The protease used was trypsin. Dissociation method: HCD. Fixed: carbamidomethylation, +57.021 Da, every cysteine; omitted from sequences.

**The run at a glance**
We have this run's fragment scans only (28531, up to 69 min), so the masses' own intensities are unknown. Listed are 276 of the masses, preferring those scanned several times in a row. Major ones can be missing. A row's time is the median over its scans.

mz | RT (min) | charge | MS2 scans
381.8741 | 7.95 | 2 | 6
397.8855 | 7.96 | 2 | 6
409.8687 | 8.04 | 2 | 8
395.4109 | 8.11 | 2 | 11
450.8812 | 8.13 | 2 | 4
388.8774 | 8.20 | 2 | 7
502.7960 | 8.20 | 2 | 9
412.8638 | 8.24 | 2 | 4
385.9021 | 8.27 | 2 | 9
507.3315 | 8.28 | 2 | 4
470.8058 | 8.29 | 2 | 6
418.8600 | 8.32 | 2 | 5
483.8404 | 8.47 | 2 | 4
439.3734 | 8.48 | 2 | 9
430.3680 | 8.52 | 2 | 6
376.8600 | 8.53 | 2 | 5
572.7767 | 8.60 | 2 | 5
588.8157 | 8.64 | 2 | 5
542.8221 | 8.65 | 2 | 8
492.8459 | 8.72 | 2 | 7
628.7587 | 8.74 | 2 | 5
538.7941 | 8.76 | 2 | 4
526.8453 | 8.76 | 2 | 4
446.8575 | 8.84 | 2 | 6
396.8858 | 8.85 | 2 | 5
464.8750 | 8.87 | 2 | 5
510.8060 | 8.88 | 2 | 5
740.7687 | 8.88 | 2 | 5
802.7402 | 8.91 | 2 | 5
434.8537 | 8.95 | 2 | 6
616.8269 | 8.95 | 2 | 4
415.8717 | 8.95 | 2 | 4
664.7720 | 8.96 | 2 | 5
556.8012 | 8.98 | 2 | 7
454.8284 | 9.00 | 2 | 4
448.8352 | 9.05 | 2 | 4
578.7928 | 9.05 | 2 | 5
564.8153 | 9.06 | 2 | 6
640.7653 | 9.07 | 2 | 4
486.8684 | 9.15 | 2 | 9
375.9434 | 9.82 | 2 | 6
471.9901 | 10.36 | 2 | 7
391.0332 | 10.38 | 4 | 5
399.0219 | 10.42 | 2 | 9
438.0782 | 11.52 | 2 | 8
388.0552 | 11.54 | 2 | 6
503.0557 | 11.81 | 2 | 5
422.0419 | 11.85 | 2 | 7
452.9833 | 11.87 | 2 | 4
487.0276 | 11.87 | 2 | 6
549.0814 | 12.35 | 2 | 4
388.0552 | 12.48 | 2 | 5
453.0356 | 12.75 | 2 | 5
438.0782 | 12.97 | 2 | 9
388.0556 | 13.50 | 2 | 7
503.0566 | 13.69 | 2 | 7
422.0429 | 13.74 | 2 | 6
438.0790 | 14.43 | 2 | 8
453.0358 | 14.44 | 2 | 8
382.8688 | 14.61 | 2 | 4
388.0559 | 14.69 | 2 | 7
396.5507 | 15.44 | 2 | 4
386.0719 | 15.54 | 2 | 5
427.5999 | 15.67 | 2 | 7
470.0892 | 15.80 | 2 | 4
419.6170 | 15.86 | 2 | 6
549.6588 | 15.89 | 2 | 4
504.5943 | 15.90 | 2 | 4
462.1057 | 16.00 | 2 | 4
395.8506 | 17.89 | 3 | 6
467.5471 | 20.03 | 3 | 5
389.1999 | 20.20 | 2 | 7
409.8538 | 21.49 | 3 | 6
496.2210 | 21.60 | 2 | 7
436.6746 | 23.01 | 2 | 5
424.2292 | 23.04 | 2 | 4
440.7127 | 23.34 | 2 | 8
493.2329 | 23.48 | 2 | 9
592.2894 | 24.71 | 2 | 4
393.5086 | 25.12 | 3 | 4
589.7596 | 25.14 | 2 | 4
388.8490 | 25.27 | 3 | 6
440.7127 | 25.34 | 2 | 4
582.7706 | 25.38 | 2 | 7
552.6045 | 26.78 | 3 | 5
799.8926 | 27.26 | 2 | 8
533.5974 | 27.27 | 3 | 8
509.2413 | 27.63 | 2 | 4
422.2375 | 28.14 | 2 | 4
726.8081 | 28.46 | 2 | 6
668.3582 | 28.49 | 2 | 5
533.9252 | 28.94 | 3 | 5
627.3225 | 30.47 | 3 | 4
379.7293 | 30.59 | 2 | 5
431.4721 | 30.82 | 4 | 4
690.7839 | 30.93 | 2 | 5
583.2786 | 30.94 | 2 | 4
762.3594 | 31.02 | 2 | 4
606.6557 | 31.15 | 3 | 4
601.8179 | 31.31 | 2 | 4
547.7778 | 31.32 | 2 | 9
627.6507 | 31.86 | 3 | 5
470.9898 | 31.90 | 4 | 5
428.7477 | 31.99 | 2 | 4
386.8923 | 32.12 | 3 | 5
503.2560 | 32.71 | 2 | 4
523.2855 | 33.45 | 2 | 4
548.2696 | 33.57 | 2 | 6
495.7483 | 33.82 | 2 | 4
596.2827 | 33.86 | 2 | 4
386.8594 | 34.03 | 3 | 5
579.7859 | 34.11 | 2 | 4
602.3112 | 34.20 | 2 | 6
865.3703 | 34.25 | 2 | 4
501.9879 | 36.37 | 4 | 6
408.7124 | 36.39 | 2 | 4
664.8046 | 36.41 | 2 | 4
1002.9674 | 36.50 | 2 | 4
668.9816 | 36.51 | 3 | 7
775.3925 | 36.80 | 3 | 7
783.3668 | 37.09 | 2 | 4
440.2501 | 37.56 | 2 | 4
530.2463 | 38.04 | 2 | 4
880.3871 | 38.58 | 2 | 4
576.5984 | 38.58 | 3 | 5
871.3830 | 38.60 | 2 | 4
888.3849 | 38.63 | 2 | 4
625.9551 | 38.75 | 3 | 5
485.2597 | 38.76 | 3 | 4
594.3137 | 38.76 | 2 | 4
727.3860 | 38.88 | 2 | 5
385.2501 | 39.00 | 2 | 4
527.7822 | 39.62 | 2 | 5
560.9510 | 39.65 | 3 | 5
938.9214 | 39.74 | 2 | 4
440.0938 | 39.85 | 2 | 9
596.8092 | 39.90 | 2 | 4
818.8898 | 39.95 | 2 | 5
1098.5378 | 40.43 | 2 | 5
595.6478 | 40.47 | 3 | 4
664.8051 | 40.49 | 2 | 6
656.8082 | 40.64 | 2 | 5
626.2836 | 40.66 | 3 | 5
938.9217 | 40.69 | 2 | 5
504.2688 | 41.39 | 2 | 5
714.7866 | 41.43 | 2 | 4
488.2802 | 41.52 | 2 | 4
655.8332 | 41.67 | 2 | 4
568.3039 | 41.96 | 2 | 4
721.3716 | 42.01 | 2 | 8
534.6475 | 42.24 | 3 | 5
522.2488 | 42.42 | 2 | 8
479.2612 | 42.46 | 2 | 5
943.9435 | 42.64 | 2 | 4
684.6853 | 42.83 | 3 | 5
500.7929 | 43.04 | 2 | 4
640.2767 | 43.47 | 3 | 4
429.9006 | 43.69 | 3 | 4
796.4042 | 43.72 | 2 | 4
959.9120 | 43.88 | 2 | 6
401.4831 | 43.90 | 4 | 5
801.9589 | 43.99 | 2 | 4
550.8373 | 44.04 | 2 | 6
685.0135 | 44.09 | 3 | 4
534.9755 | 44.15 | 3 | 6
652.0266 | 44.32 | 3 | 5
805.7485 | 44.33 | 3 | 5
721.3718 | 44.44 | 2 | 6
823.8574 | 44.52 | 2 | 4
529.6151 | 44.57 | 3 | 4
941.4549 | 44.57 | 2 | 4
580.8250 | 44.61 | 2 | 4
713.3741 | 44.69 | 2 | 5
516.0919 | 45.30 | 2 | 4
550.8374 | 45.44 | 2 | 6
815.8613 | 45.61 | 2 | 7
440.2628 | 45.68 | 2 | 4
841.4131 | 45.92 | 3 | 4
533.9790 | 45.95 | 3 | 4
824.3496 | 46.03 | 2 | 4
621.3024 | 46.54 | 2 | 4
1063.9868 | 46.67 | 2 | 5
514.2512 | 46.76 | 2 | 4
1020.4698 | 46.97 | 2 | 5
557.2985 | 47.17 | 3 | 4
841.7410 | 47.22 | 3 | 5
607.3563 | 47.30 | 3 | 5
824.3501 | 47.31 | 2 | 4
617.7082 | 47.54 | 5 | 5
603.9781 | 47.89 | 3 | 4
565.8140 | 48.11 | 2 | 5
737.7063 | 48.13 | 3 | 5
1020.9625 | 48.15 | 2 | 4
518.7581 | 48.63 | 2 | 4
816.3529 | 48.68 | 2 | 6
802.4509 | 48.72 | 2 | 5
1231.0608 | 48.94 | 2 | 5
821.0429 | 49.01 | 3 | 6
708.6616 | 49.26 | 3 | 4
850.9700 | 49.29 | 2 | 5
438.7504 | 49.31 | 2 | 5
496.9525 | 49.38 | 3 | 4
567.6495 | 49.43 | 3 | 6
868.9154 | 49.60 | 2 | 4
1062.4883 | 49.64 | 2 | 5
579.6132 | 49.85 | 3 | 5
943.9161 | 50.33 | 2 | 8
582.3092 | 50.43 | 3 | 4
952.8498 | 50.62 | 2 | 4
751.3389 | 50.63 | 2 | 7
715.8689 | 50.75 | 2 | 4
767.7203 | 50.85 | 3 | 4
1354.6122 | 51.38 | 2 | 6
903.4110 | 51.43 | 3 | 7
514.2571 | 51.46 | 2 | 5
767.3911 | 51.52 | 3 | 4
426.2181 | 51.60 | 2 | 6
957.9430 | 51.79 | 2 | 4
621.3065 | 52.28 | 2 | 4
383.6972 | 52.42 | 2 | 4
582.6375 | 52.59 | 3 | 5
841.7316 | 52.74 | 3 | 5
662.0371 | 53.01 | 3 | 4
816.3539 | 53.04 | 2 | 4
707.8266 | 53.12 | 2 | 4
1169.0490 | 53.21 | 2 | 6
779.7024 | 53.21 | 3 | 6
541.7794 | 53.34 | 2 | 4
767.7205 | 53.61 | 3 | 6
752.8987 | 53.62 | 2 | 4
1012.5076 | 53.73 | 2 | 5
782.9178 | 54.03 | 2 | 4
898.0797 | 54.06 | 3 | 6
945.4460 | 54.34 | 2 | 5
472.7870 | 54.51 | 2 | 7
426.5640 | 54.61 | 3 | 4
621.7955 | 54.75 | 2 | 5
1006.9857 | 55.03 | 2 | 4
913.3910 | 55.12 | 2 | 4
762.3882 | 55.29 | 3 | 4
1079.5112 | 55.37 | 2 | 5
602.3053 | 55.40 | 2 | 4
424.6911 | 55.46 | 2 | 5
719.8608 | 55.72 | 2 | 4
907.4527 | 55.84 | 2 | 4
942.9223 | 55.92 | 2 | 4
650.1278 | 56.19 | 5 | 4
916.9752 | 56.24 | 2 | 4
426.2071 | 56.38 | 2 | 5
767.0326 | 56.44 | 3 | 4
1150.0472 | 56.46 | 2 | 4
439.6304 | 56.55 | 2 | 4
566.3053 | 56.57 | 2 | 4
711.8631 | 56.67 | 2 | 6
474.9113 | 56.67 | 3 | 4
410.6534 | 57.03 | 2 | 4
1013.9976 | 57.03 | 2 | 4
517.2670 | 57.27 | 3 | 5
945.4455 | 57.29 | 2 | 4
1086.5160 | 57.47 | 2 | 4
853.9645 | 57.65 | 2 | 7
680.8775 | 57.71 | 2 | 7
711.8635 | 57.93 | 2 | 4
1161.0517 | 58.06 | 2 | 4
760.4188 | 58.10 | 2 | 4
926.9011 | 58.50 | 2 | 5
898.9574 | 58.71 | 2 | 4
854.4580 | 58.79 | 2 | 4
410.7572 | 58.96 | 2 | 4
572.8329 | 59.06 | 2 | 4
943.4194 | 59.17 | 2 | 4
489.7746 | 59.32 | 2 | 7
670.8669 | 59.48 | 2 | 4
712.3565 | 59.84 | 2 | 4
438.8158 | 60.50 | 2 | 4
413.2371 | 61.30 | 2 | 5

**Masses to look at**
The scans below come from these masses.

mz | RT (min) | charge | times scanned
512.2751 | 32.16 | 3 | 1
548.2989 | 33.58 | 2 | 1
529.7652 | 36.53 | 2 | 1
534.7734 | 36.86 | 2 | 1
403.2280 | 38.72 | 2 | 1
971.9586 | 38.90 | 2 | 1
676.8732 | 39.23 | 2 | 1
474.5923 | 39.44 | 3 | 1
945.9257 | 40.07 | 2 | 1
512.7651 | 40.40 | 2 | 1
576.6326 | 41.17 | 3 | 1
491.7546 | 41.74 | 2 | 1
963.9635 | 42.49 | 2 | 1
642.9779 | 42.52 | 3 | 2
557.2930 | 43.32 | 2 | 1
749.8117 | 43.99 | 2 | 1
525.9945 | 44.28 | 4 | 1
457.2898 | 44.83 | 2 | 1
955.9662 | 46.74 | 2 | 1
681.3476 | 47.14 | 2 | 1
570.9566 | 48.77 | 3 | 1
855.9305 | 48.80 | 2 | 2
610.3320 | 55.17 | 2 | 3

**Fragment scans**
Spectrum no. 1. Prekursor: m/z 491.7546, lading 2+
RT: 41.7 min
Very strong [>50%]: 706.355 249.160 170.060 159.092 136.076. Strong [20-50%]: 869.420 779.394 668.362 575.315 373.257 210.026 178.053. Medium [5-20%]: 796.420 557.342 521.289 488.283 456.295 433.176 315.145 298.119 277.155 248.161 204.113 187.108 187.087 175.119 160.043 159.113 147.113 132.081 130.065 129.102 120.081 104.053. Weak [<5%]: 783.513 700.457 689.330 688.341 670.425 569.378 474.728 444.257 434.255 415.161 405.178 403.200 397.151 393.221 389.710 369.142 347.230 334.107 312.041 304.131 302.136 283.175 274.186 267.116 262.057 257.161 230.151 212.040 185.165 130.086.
Best match: LYMSDVVR - 99%
Peak labels:
immonium M: 104.053
immonium Y: 136.076
y1: 175.119
a2: 249.160
y2-17: 257.161
y2: 274.186
b2: 277.155
int(SDV): 302.136
int(MSD): 334.107
y3: 373.257
int(MSDV): 433.176
y4: 488.283
y5: 575.315
y6-18: 688.341
y6-17: 689.330
y6: 706.355
y7: 869.420

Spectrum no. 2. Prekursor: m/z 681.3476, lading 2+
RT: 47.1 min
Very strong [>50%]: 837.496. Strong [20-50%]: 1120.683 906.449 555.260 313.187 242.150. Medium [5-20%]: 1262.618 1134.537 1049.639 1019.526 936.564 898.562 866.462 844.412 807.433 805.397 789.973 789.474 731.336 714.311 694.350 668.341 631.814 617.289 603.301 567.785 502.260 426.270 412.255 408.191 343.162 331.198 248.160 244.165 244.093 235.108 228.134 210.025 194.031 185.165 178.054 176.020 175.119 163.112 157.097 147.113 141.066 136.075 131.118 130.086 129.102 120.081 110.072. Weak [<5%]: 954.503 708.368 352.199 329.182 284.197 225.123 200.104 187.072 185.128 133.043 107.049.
Best match: VGADLTHIFCTK - 99%
Peak labels:
immonium H: 110.072
immonium F: 120.081
a2: 129.102
y1-17: 130.086
immonium C(cam): 133.043
y1: 147.113
b2: 157.097
b3: 228.134
int(GAD): 244.093
y2: 248.160
b4: 343.162
int(LTH): 352.199
y3: 408.191
y4: 555.260
y9^2+: 567.785
y10^2+: 603.301
y11^2+: 631.814
y5: 668.341
b7: 694.350
y6: 805.397
b8: 807.433
y7: 906.449
b9: 954.503
y8: 1019.526
y11: 1262.618

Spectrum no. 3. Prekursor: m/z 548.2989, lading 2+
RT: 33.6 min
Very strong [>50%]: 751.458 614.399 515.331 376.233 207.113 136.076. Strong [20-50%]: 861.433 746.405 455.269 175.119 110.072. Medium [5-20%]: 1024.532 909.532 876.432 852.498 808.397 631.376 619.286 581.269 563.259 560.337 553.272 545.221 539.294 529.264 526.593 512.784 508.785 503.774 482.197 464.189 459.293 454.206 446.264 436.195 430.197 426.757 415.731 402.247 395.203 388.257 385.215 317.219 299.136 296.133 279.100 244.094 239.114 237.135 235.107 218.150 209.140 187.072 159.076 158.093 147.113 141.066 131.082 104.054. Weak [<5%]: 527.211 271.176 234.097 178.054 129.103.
Best match: ADGTHVINLR - 99%
Peak labels:
immonium H: 110.072
y1-17: 158.093
a2: 159.076
y1: 175.119
b2: 187.072
int(HV-28): 209.140
int(HV): 237.135
int(TH): 239.114
b3: 244.094
y2-17: 271.176
y6^2+: 376.233
int(GTHV): 395.203
y3: 402.247
y7^2+: 426.757
y8-18^2+: 446.264
a5: 454.206
y8^2+: 455.269
b5-18: 464.189
b5: 482.197
y9-18^2+: 503.774
y9^2+: 512.784
y4: 515.331
precursor-18^2+: 539.294
a6: 553.272
b6-18: 563.259
b6: 581.269
y5: 614.399
y6: 751.458
b8: 808.397
y8: 909.532

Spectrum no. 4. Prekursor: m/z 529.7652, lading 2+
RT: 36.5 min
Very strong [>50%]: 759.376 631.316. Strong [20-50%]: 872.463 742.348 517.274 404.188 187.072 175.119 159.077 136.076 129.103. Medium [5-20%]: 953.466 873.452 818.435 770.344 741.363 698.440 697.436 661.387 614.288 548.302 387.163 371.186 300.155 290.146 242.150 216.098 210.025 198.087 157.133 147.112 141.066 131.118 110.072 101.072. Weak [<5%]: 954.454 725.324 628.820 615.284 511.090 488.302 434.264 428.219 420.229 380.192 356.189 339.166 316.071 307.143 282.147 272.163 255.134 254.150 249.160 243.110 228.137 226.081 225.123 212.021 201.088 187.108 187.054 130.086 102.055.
Best match: DALQNLNDR - 99%
Peak labels:
immonium Q: 101.072
a2: 159.077
y1: 175.119
b2: 187.072
int(NL): 228.137
int(LQ): 242.150
int(QN): 243.110
a3: 272.163
b3-18: 282.147
y2: 290.146
b3: 300.155
y6-18^2+: 371.186
y6^2+: 380.192
y3-17: 387.163
y3: 404.188
b4: 428.219
y4: 517.274
y5-17: 614.288
y5: 631.316
y6-18: 741.363
y6-17: 742.348
y6: 759.376
y7: 872.463

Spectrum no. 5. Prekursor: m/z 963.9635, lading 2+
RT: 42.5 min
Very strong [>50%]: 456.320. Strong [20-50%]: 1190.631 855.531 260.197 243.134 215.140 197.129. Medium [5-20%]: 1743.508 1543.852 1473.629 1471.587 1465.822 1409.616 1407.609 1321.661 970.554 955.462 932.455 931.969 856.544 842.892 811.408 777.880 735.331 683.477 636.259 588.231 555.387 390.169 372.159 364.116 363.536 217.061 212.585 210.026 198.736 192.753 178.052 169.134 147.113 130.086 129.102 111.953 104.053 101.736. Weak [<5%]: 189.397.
Best match: ELM[Oxidation]SEMGYDGDKVPVIK - 99%
Peak labels:
immonium M: 104.053
y1-18: 129.102
y1-17: 130.086
y1: 147.113
int(VP-28): 169.134
int(VP): 197.129
a2: 215.140
b2: 243.134
y2: 260.197
int(M[Oxidation]SE): 364.116
b3-18: 372.159
b3: 390.169
y4: 456.320
y5: 555.387
b5-18: 588.231
y6: 683.477
y15^2+: 842.892
y8: 855.531
precursor-17^2+: 955.462
y9: 970.554
y11: 1190.631
y12: 1321.661
b13-64: 1407.609
b13: 1471.587

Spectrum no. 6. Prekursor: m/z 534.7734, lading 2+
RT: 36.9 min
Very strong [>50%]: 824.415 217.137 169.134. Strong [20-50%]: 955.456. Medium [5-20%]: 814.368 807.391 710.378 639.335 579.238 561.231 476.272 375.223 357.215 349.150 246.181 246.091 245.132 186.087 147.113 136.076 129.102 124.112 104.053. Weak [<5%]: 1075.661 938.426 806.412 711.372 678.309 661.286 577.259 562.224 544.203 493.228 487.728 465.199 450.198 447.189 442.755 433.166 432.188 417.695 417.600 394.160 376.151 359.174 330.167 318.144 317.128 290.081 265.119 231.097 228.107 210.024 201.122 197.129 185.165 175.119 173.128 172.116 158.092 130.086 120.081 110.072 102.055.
Best match: LMNAYTEVK - 99%
Peak labels:
immonium E: 102.055
immonium M: 104.053
y1-18: 129.102
y1-17: 130.086
immonium Y: 136.076
y1: 147.113
int(NA-28): 158.092
int(NA): 186.087
a2: 217.137
int(TE): 231.097
b2: 245.132
int(MN): 246.091
y2: 246.181
int(YT): 265.119
int(MNA): 317.128
int(TEV): 330.167
int(NAY): 349.150
y3-18: 357.215
b3: 359.174
y3: 375.223
int(YTE-18): 376.151
int(YTE): 394.160
int(NAYT): 450.198
int(AYTE): 465.199
y4: 476.272
int(YTEV): 493.228
y5: 639.335
y6: 710.378
y7-17: 807.391
y7: 824.415
y8-17: 938.426
y8: 955.456

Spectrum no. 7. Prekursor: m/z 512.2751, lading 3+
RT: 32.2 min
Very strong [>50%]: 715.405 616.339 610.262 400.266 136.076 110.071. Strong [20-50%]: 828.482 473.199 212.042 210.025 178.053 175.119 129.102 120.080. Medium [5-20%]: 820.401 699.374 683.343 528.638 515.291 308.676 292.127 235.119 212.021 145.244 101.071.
Best match: HPPDYPIVTDKPR - 90%
Peak labels:
immonium H: 110.071
immonium Y: 136.076
y1: 175.119
b2: 235.119
y5^2+: 308.676
y3: 400.266
int(PPDY): 473.199
y4: 515.291
b5: 610.262
y5: 616.339
int(PPDYPI): 683.343
y12^2+: 699.374
y6: 715.405
b7: 820.401

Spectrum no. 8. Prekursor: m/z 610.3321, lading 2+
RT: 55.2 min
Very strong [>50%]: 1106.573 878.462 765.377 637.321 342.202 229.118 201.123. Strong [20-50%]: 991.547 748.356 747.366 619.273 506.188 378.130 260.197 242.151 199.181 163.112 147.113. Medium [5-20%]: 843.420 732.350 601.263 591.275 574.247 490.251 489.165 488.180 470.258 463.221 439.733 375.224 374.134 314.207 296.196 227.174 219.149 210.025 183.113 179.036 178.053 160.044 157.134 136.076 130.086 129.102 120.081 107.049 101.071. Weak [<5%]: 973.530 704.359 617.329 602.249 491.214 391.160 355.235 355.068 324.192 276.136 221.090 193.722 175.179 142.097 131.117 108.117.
Best match: IDIIQFDDIK - 99%
Peak labels:
immonium Q: 101.071
immonium F: 120.081
y1-18: 129.102
y1-17: 130.086
y1: 147.113
int(II-28): 199.181
a2: 201.123
int(II): 227.174
b2: 229.118
int(IQ): 242.151
y2: 260.197
int(QF): 276.136
a3: 314.207
b3-18: 324.192
b3: 342.202
int(IIQ): 355.235
y3: 375.224
int(FDD): 378.130
int(QFD): 391.160
y7^2+: 439.733
int(DIIQ): 470.258
y4: 490.251
int(FDDI): 491.214
int(QFDD): 506.188
y5: 637.321
y6-18: 747.366
y6-17: 748.356
y6: 765.377
y7: 878.462
y8-18: 973.530
y8: 991.547
y9: 1106.573

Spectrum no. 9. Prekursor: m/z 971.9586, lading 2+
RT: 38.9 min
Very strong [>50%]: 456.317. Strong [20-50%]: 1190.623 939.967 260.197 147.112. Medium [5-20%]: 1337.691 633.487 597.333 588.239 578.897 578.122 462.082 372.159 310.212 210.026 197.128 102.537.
Compared with scan 5, the neutral mass is about 15.99 Da heavier. Recurring here: that scan's y1, y2, y4 and y11.
Best match: ELM[Oxidation]SEM[Oxidation]GYDGDKVPVIK - 90%
Peak labels:
y1: 147.112
int(VP): 197.128
y2: 260.197
int(PVI): 310.212
b3-18: 372.159
y4: 456.317
b5-18: 588.239
y11: 1190.623
y12: 1337.691

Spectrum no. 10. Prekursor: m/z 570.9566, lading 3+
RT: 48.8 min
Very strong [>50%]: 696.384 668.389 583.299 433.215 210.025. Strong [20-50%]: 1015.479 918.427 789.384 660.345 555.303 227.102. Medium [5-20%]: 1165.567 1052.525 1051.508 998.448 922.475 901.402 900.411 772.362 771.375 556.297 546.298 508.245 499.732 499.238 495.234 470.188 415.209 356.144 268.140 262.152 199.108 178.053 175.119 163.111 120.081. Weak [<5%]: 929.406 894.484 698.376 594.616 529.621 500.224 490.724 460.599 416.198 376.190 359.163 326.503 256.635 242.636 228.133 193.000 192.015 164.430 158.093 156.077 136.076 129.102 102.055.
Best match: [Gln->pyro-Glu]-QRFPALPEENIGNSR - 99%
Peak labels:
immonium E: 102.055
immonium F: 120.081
y1-17: 158.093
y1: 175.119
int(PE-28): 199.108
int(PE): 227.102
int(NI): 228.133
b4^2+: 256.635
y2: 262.152
b2: 268.140
int(PEE): 356.144
y3-17: 359.163
y3: 376.190
b3: 415.209
y4: 433.215
int(PEEN): 470.188
b4-17: 495.234
y9-18^2+: 499.238
y9-17^2+: 499.732
y9^2+: 508.245
y5: 546.298
a5: 555.303
b5: 583.299
y6: 660.345
a6: 668.389
b6: 696.384
y7-18: 771.375
y7-17: 772.362
y7: 789.384
a8: 894.484
y8-18: 900.411
y8-17: 901.402
y8: 918.427
b8: 922.475
y9-17: 998.448
y9: 1015.479
b9: 1051.508
b10: 1165.567

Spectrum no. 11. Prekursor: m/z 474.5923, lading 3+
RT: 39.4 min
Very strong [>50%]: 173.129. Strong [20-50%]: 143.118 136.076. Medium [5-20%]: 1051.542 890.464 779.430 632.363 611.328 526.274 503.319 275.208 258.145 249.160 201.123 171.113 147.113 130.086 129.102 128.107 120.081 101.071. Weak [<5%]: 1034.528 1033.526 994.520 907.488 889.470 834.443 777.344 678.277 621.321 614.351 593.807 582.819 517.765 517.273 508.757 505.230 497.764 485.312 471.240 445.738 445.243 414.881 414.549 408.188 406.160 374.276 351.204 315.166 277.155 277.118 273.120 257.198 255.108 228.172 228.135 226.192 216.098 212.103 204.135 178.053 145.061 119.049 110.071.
Best match: unknown

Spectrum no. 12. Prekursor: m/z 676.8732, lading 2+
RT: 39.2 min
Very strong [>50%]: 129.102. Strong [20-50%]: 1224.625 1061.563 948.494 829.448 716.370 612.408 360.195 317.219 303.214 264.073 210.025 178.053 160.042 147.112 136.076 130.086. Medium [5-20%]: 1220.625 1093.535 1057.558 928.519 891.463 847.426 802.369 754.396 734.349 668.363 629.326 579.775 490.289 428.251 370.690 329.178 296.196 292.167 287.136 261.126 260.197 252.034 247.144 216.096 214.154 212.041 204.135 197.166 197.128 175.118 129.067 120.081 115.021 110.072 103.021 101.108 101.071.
Best match: KYLTIEDTEIK - 90%
Peak labels:
a1: 101.108
y1-18: 129.102
y1-17: 130.086
immonium Y: 136.076
y1: 147.112
y2: 260.197
b2: 292.167
y4: 490.289
precursor-17^2+: 668.363
y6: 734.349
y7: 847.426
y8: 948.494
y9: 1061.563
b9: 1093.535
y10: 1224.625

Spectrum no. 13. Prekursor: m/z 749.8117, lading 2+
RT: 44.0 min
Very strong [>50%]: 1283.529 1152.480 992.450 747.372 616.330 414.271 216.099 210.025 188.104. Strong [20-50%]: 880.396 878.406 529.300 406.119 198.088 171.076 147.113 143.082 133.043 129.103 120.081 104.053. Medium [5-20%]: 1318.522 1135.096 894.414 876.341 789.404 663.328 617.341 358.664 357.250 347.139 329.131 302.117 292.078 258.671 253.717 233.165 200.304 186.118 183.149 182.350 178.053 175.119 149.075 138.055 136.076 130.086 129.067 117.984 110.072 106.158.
Best match: NTMCNMMSDGPLK - 99%
Peak labels:
immonium M: 104.053
y1-18: 129.103
y1-17: 130.086
immonium C(cam): 133.043
y1: 147.113
a2: 188.104
b2-18: 198.088
b2: 216.099
int(MC): 292.078
b3-18: 329.131
b3: 347.139
y3: 357.250
int(MCN): 406.119
y4: 414.271
y5: 529.300
y6: 616.330
y7: 747.372
y8: 878.406
y9: 992.450
y10: 1152.480
y11: 1283.529

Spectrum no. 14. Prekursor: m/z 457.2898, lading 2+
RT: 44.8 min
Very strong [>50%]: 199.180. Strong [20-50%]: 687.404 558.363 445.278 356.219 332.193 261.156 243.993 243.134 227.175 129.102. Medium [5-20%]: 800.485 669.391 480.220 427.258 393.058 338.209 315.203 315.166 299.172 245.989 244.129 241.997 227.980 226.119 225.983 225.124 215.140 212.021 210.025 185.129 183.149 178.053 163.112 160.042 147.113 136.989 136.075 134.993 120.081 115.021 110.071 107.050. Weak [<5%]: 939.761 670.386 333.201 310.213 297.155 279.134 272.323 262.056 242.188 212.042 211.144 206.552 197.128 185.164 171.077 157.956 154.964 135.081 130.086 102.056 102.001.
Best match: LLEIIANK - 99%
Peak labels:
immonium E: 102.056
y1-18: 129.102
y1-17: 130.086
y1: 147.113
int(IA): 185.129
a2: 199.180
int(LE-28): 215.140
int(LE-18): 225.124
b2: 227.175
int(LE): 243.134
y2-17: 244.129
y2: 261.156
int(IAN): 299.172
y3-17: 315.166
y3: 332.193
b3-18: 338.209
b3: 356.219
int(EIIA): 427.258
y4: 445.278
y5: 558.363
y6-18: 669.391
y6: 687.404
y7: 800.485

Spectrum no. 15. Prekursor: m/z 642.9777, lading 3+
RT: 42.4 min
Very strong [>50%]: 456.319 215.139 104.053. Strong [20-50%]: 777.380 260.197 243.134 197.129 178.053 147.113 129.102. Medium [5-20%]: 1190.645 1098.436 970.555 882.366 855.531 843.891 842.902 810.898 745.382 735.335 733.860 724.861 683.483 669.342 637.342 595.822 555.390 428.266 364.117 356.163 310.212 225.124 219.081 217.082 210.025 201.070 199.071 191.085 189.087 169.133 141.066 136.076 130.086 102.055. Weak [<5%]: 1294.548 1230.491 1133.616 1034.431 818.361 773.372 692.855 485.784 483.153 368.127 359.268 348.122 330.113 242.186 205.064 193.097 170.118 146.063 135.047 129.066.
The same neutral mass as scan 5, in a different charge state and at about the same time. A modification may sit on another residue here, which would move the fragments between the two sites. Recurring here: that scan's y2, y4, y5, y6, y8, y9, y11 and y15^2+.
Best match: ELMSEM[Oxidation]GYDGDKVPVIK - 99%
Peak labels:
a1: 102.055
immonium M: 104.053
y1-18: 129.102
y1-17: 130.086
immonium Y: 136.076
y1: 147.113
int(VP-28): 169.133
int(SE-28): 189.087
int(MS-28): 191.085
int(VP): 197.129
int(SE-18): 199.071
int(MS-18): 201.070
int(M[Oxidation]G): 205.064
a2: 215.139
int(SE): 217.082
int(MS): 219.081
b2-18: 225.124
y2-18: 242.186
b2: 243.134
y2: 260.197
int(PVI): 310.212
int(MSE-18): 330.113
int(MSE): 348.122
b3-18: 356.163
y3: 359.268
int(SEM[Oxidation]): 364.117
int(M[Oxidation]GY): 368.127
y8^2+: 428.266
y4: 456.319
int(M[Oxidation]GYD): 483.153
y9^2+: 485.784
y5: 555.390
y11^2+: 595.822
y12-64^2+: 637.342
y12^2+: 669.342
y6: 683.483
y13-18^2+: 724.861
y13^2+: 733.860
y14-64^2+: 745.382
y14^2+: 777.380
y15-64^2+: 810.898
y15^2+: 842.902
y8: 855.531
y9: 970.555
y10: 1133.616
y11: 1190.645

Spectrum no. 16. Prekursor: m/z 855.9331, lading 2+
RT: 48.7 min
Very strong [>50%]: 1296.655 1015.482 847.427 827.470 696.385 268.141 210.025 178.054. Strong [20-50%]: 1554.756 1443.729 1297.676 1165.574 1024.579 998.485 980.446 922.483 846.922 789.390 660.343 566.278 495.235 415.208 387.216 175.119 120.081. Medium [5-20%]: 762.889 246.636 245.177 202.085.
Same neutral mass as scan 10, in a different charge state and at about the same time. The peaks in common include that scan's b3, b6, b8, b10, y1, y6, y7 and y9.
Best match: [Gln->pyro-Glu]-QRFPALPEENIGNSR - 99%
Peak labels:
immonium F: 120.081
y1: 175.119
int(NS): 202.085
b2: 268.141
a3: 387.216
b3: 415.208
b4-17: 495.235
b5-17: 566.278
y6: 660.343
b6: 696.385
y7: 789.390
precursor-18^2+: 846.922
precursor-17^2+: 847.427
b8: 922.483
y9: 1015.482
b10: 1165.574
y12: 1296.655
y13: 1443.729

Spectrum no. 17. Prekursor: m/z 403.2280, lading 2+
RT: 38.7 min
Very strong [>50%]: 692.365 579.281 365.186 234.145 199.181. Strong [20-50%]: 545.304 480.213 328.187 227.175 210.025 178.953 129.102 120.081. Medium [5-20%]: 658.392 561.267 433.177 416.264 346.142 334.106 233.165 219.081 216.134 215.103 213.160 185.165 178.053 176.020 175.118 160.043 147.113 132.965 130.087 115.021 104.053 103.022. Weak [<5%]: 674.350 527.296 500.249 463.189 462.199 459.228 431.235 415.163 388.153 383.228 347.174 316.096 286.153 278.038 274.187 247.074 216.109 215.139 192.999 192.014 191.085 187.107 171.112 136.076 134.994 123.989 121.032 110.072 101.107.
Best match: ILVDMSK - 99%
Peak labels:
immonium K: 101.107
immonium M: 104.053
y1-18: 129.102
y1-17: 130.087
y1: 147.113
int(LV-28): 185.165
int(VD-28): 187.107
int(MS-28): 191.085
a2: 199.181
int(LV): 213.160
int(VD): 215.103
int(VD) 13C: 216.109
y2-18: 216.134
int(MS): 219.081
b2: 227.175
y2: 234.145
int(DM): 247.074
int(DMS-18): 316.096
int(LVD): 328.187
int(DMS): 334.106
int(VDM): 346.142
y3-18: 347.174
y3: 365.186
int(VDMS): 433.177
int(LVDM): 459.228
y4-18: 462.199
y4-17: 463.189
y4: 480.213
y5-18: 561.267
y5: 579.281
y6-18: 674.350
y6: 692.365

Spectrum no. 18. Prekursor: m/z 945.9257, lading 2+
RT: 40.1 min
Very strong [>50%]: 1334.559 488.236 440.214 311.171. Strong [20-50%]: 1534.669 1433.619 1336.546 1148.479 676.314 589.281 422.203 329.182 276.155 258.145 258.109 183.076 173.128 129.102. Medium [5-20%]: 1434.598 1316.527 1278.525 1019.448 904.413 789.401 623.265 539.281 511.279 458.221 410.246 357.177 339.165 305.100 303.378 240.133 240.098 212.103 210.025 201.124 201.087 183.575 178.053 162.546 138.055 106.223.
Best match: EAGVTVGEEDDLSTPDEK - 99%
Peak labels:
y1-18: 129.102
int(VT-28): 173.128
b2-18: 183.076
b2: 201.087
int(VT): 201.124
b3-18: 240.098
b3: 258.109
y2-18: 258.145
y2: 276.155
a4: 329.182
b4-18: 339.165
b4: 357.177
b5-18: 440.214
b5: 458.221
y4: 488.236
b6-18: 539.281
y5: 589.281
y6: 676.314
y7: 789.401
y8: 904.413
y9: 1019.448
y10: 1148.479
y12-18: 1316.527
y12: 1334.559
y13: 1433.619
y14: 1534.669

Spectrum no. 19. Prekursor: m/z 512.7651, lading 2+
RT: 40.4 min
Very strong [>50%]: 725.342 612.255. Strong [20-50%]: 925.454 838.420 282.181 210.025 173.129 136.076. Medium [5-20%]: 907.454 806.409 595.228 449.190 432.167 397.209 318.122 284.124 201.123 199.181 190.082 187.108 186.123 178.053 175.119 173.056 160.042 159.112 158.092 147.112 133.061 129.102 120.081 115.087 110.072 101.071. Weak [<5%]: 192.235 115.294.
Best match: VSLLYNCR - 99%
Peak labels:
immonium Y: 136.076
y1-17: 158.092
a2: 159.112
int(SL-28): 173.129
y1: 175.119
b2: 187.108
int(SL): 201.123
b3-18: 282.181
y2-17: 318.122
y3-17: 432.167
y3: 449.190
y4-17: 595.228
y4: 612.255
y5: 725.342
y6: 838.420
y7-18: 907.454
y7: 925.454

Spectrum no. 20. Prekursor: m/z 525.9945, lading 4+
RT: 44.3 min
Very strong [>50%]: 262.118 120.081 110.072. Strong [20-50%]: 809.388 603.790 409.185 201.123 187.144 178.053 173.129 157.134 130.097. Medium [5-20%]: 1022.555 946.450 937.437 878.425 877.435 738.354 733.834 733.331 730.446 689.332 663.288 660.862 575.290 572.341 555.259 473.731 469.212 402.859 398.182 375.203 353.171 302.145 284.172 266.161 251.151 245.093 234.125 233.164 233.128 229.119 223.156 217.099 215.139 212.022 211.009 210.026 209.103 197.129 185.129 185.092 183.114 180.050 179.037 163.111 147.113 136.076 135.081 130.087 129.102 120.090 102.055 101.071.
Best match: FNFLNSGDPYHAYYQHK - 99%
Peak labels:
immonium Q: 101.071
immonium H: 110.072
immonium F: 120.081
y1-18: 129.102
y1-17: 130.087
immonium Y: 136.076
y1: 147.113
int(HA): 209.103
a2: 234.125
b2-17: 245.093
b2: 262.118
y2-18: 266.161
y2: 284.172
int(NFL): 375.203
int(PYH): 398.182
y9^3+: 402.859
b3: 409.185
y7^2+: 473.731
y8^2+: 555.259
y4: 575.290
y9^2+: 603.790
y12^2+: 733.331
y12^2+ 13C: 733.834
y5: 738.354
y6: 809.388
y7: 946.450

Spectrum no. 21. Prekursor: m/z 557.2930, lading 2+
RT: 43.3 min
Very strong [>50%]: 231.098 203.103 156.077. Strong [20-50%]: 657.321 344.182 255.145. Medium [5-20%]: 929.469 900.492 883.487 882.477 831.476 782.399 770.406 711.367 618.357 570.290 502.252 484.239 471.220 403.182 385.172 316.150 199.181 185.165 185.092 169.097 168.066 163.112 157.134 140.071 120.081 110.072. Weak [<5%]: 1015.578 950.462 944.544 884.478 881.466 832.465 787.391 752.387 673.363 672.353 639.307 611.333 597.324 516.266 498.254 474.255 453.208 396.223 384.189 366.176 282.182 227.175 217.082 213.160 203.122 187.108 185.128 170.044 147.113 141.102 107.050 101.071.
Best match: TELISVSEVH - 99%
Peak labels:
immonium H: 110.072
y1: 156.077
int(SV-18): 169.097
int(SV): 187.108
int(LI-28): 199.181
a2: 203.103
int(SE): 217.082
int(LI): 227.175
b2: 231.098
y2: 255.145
int(VSE): 316.150
b3: 344.182
y3-18: 366.176
y3: 384.189
int(SVSE): 403.182
y4-18: 453.208
y4: 471.220
y5: 570.290
y6-18: 639.307
y6: 657.321
y7: 770.406
y8: 883.487

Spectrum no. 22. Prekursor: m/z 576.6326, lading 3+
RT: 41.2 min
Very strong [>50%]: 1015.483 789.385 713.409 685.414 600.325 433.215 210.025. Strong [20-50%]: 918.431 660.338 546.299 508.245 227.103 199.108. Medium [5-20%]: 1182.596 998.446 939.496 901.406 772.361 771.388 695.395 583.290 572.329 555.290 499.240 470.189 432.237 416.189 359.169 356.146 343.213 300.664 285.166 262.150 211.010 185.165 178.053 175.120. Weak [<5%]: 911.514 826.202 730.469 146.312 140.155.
Against scan 16, this peptide measures about 17.02 Da heavier. The peaks in common include that scan's y1, y6, y7 and y9. Shifted by that mass: scan 16's b2 to 285.166, b3 to 432.237, b6 to 713.409, b8 to 939.496, b10 to 1182.596.
Best match: QRFPALPEENIGNSR - 99%
Peak labels:
y1: 175.120
int(PE-28): 199.108
int(PE): 227.103
y2: 262.150
b2: 285.166
b5^2+: 300.664
int(PEE): 356.146
y3-17: 359.169
y4-17: 416.189
b3: 432.237
y4: 433.215
int(PEEN): 470.189
y9-18^2+: 499.240
y9^2+: 508.245
y5: 546.299
a5: 572.329
b5-17: 583.290
b5: 600.325
y6: 660.338
a6: 685.414
b6-18: 695.395
b6: 713.409
y7-18: 771.388
y7-17: 772.361
y7: 789.385
y8-17: 901.406
a8: 911.514
y8: 918.431
b8: 939.496
y9-17: 998.446
y9: 1015.483
b10: 1182.596

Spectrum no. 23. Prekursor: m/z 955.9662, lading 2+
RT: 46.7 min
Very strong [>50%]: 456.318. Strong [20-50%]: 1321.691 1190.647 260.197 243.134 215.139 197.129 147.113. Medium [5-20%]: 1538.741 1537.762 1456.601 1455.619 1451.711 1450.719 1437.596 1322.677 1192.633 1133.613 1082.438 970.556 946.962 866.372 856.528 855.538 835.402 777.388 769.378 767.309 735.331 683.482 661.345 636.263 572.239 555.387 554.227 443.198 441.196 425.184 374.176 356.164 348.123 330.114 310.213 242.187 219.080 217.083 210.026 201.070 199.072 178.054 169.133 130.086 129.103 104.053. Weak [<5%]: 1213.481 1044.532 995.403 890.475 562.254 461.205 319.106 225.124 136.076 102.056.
Compared with scan 15, this peptide measures about 15.99 Da lighter. The peaks in common include scan 15's y2, y4, y5, y6, y8, y9, y10 and y11. Shifted by that mass, divided by the ion's charge: scan 15's y12^2+ to 661.345, y14^2+ to 769.378.
Best match: ELMSEMGYDGDKVPVIK - 99%
Peak labels:
a1: 102.056
immonium M: 104.053
y1-18: 129.103
y1-17: 130.086
immonium Y: 136.076
y1: 147.113
int(VP-28): 169.133
int(VP): 197.129
int(SE-18): 199.072
int(MS-18): 201.070
a2: 215.139
int(SE): 217.083
int(MS): 219.080
b2-18: 225.124
y2-18: 242.187
b2: 243.134
y2: 260.197
int(PVI): 310.213
int(MSE-18): 330.114
int(MSE): 348.123
b3-18: 356.164
b3: 374.176
b4-18: 443.198
y4: 456.318
b4: 461.205
y5: 555.387
b5-18: 572.239
y12^2+: 661.345
y6: 683.482
y14^2+: 769.378
y8: 855.538
precursor-18^2+: 946.962
y9: 970.556
y10: 1133.613
y11: 1190.647
y12: 1321.691
b13-18: 1437.596
y13: 1450.719
y13 13C: 1451.711
b13: 1455.619
y14: 1537.762

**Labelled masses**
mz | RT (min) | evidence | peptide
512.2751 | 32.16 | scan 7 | HPPDYPIVTDKPR
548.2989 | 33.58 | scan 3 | ADGTHVINLR
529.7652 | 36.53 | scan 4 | DALQNLNDR
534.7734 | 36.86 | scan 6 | LMNAYTEVK
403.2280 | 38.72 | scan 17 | ILVDMSK
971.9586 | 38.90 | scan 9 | ELM[Oxidation]SEM[Oxidation]GYDGDKVPVIK
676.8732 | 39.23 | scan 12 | KYLTIEDTEIK
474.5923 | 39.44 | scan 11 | unknown
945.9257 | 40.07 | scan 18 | EAGVTVGEEDDLSTPDEK
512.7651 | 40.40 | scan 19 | VSLLYNCR
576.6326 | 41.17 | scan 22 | QRFPALPEENIGNSR
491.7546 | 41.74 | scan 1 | LYMSDVVR
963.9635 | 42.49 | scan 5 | ELM[Oxidation]SEMGYDGDKVPVIK
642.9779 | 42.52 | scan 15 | ELMSEM[Oxidation]GYDGDKVPVIK
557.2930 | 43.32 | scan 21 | TELISVSEVH
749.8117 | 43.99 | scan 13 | NTMCNMMSDGPLK
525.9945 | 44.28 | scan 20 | FNFLNSGDPYHAYYQHK
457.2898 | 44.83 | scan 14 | LLEIIANK
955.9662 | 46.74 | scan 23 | ELMSEMGYDGDKVPVIK
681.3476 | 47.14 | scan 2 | VGADLTHIFCTK
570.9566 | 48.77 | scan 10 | [Gln->pyro-Glu]-QRFPALPEENIGNSR
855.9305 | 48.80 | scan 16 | [Gln->pyro-Glu]-QRFPALPEENIGNSR
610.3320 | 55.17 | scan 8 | IDIIQFDDIK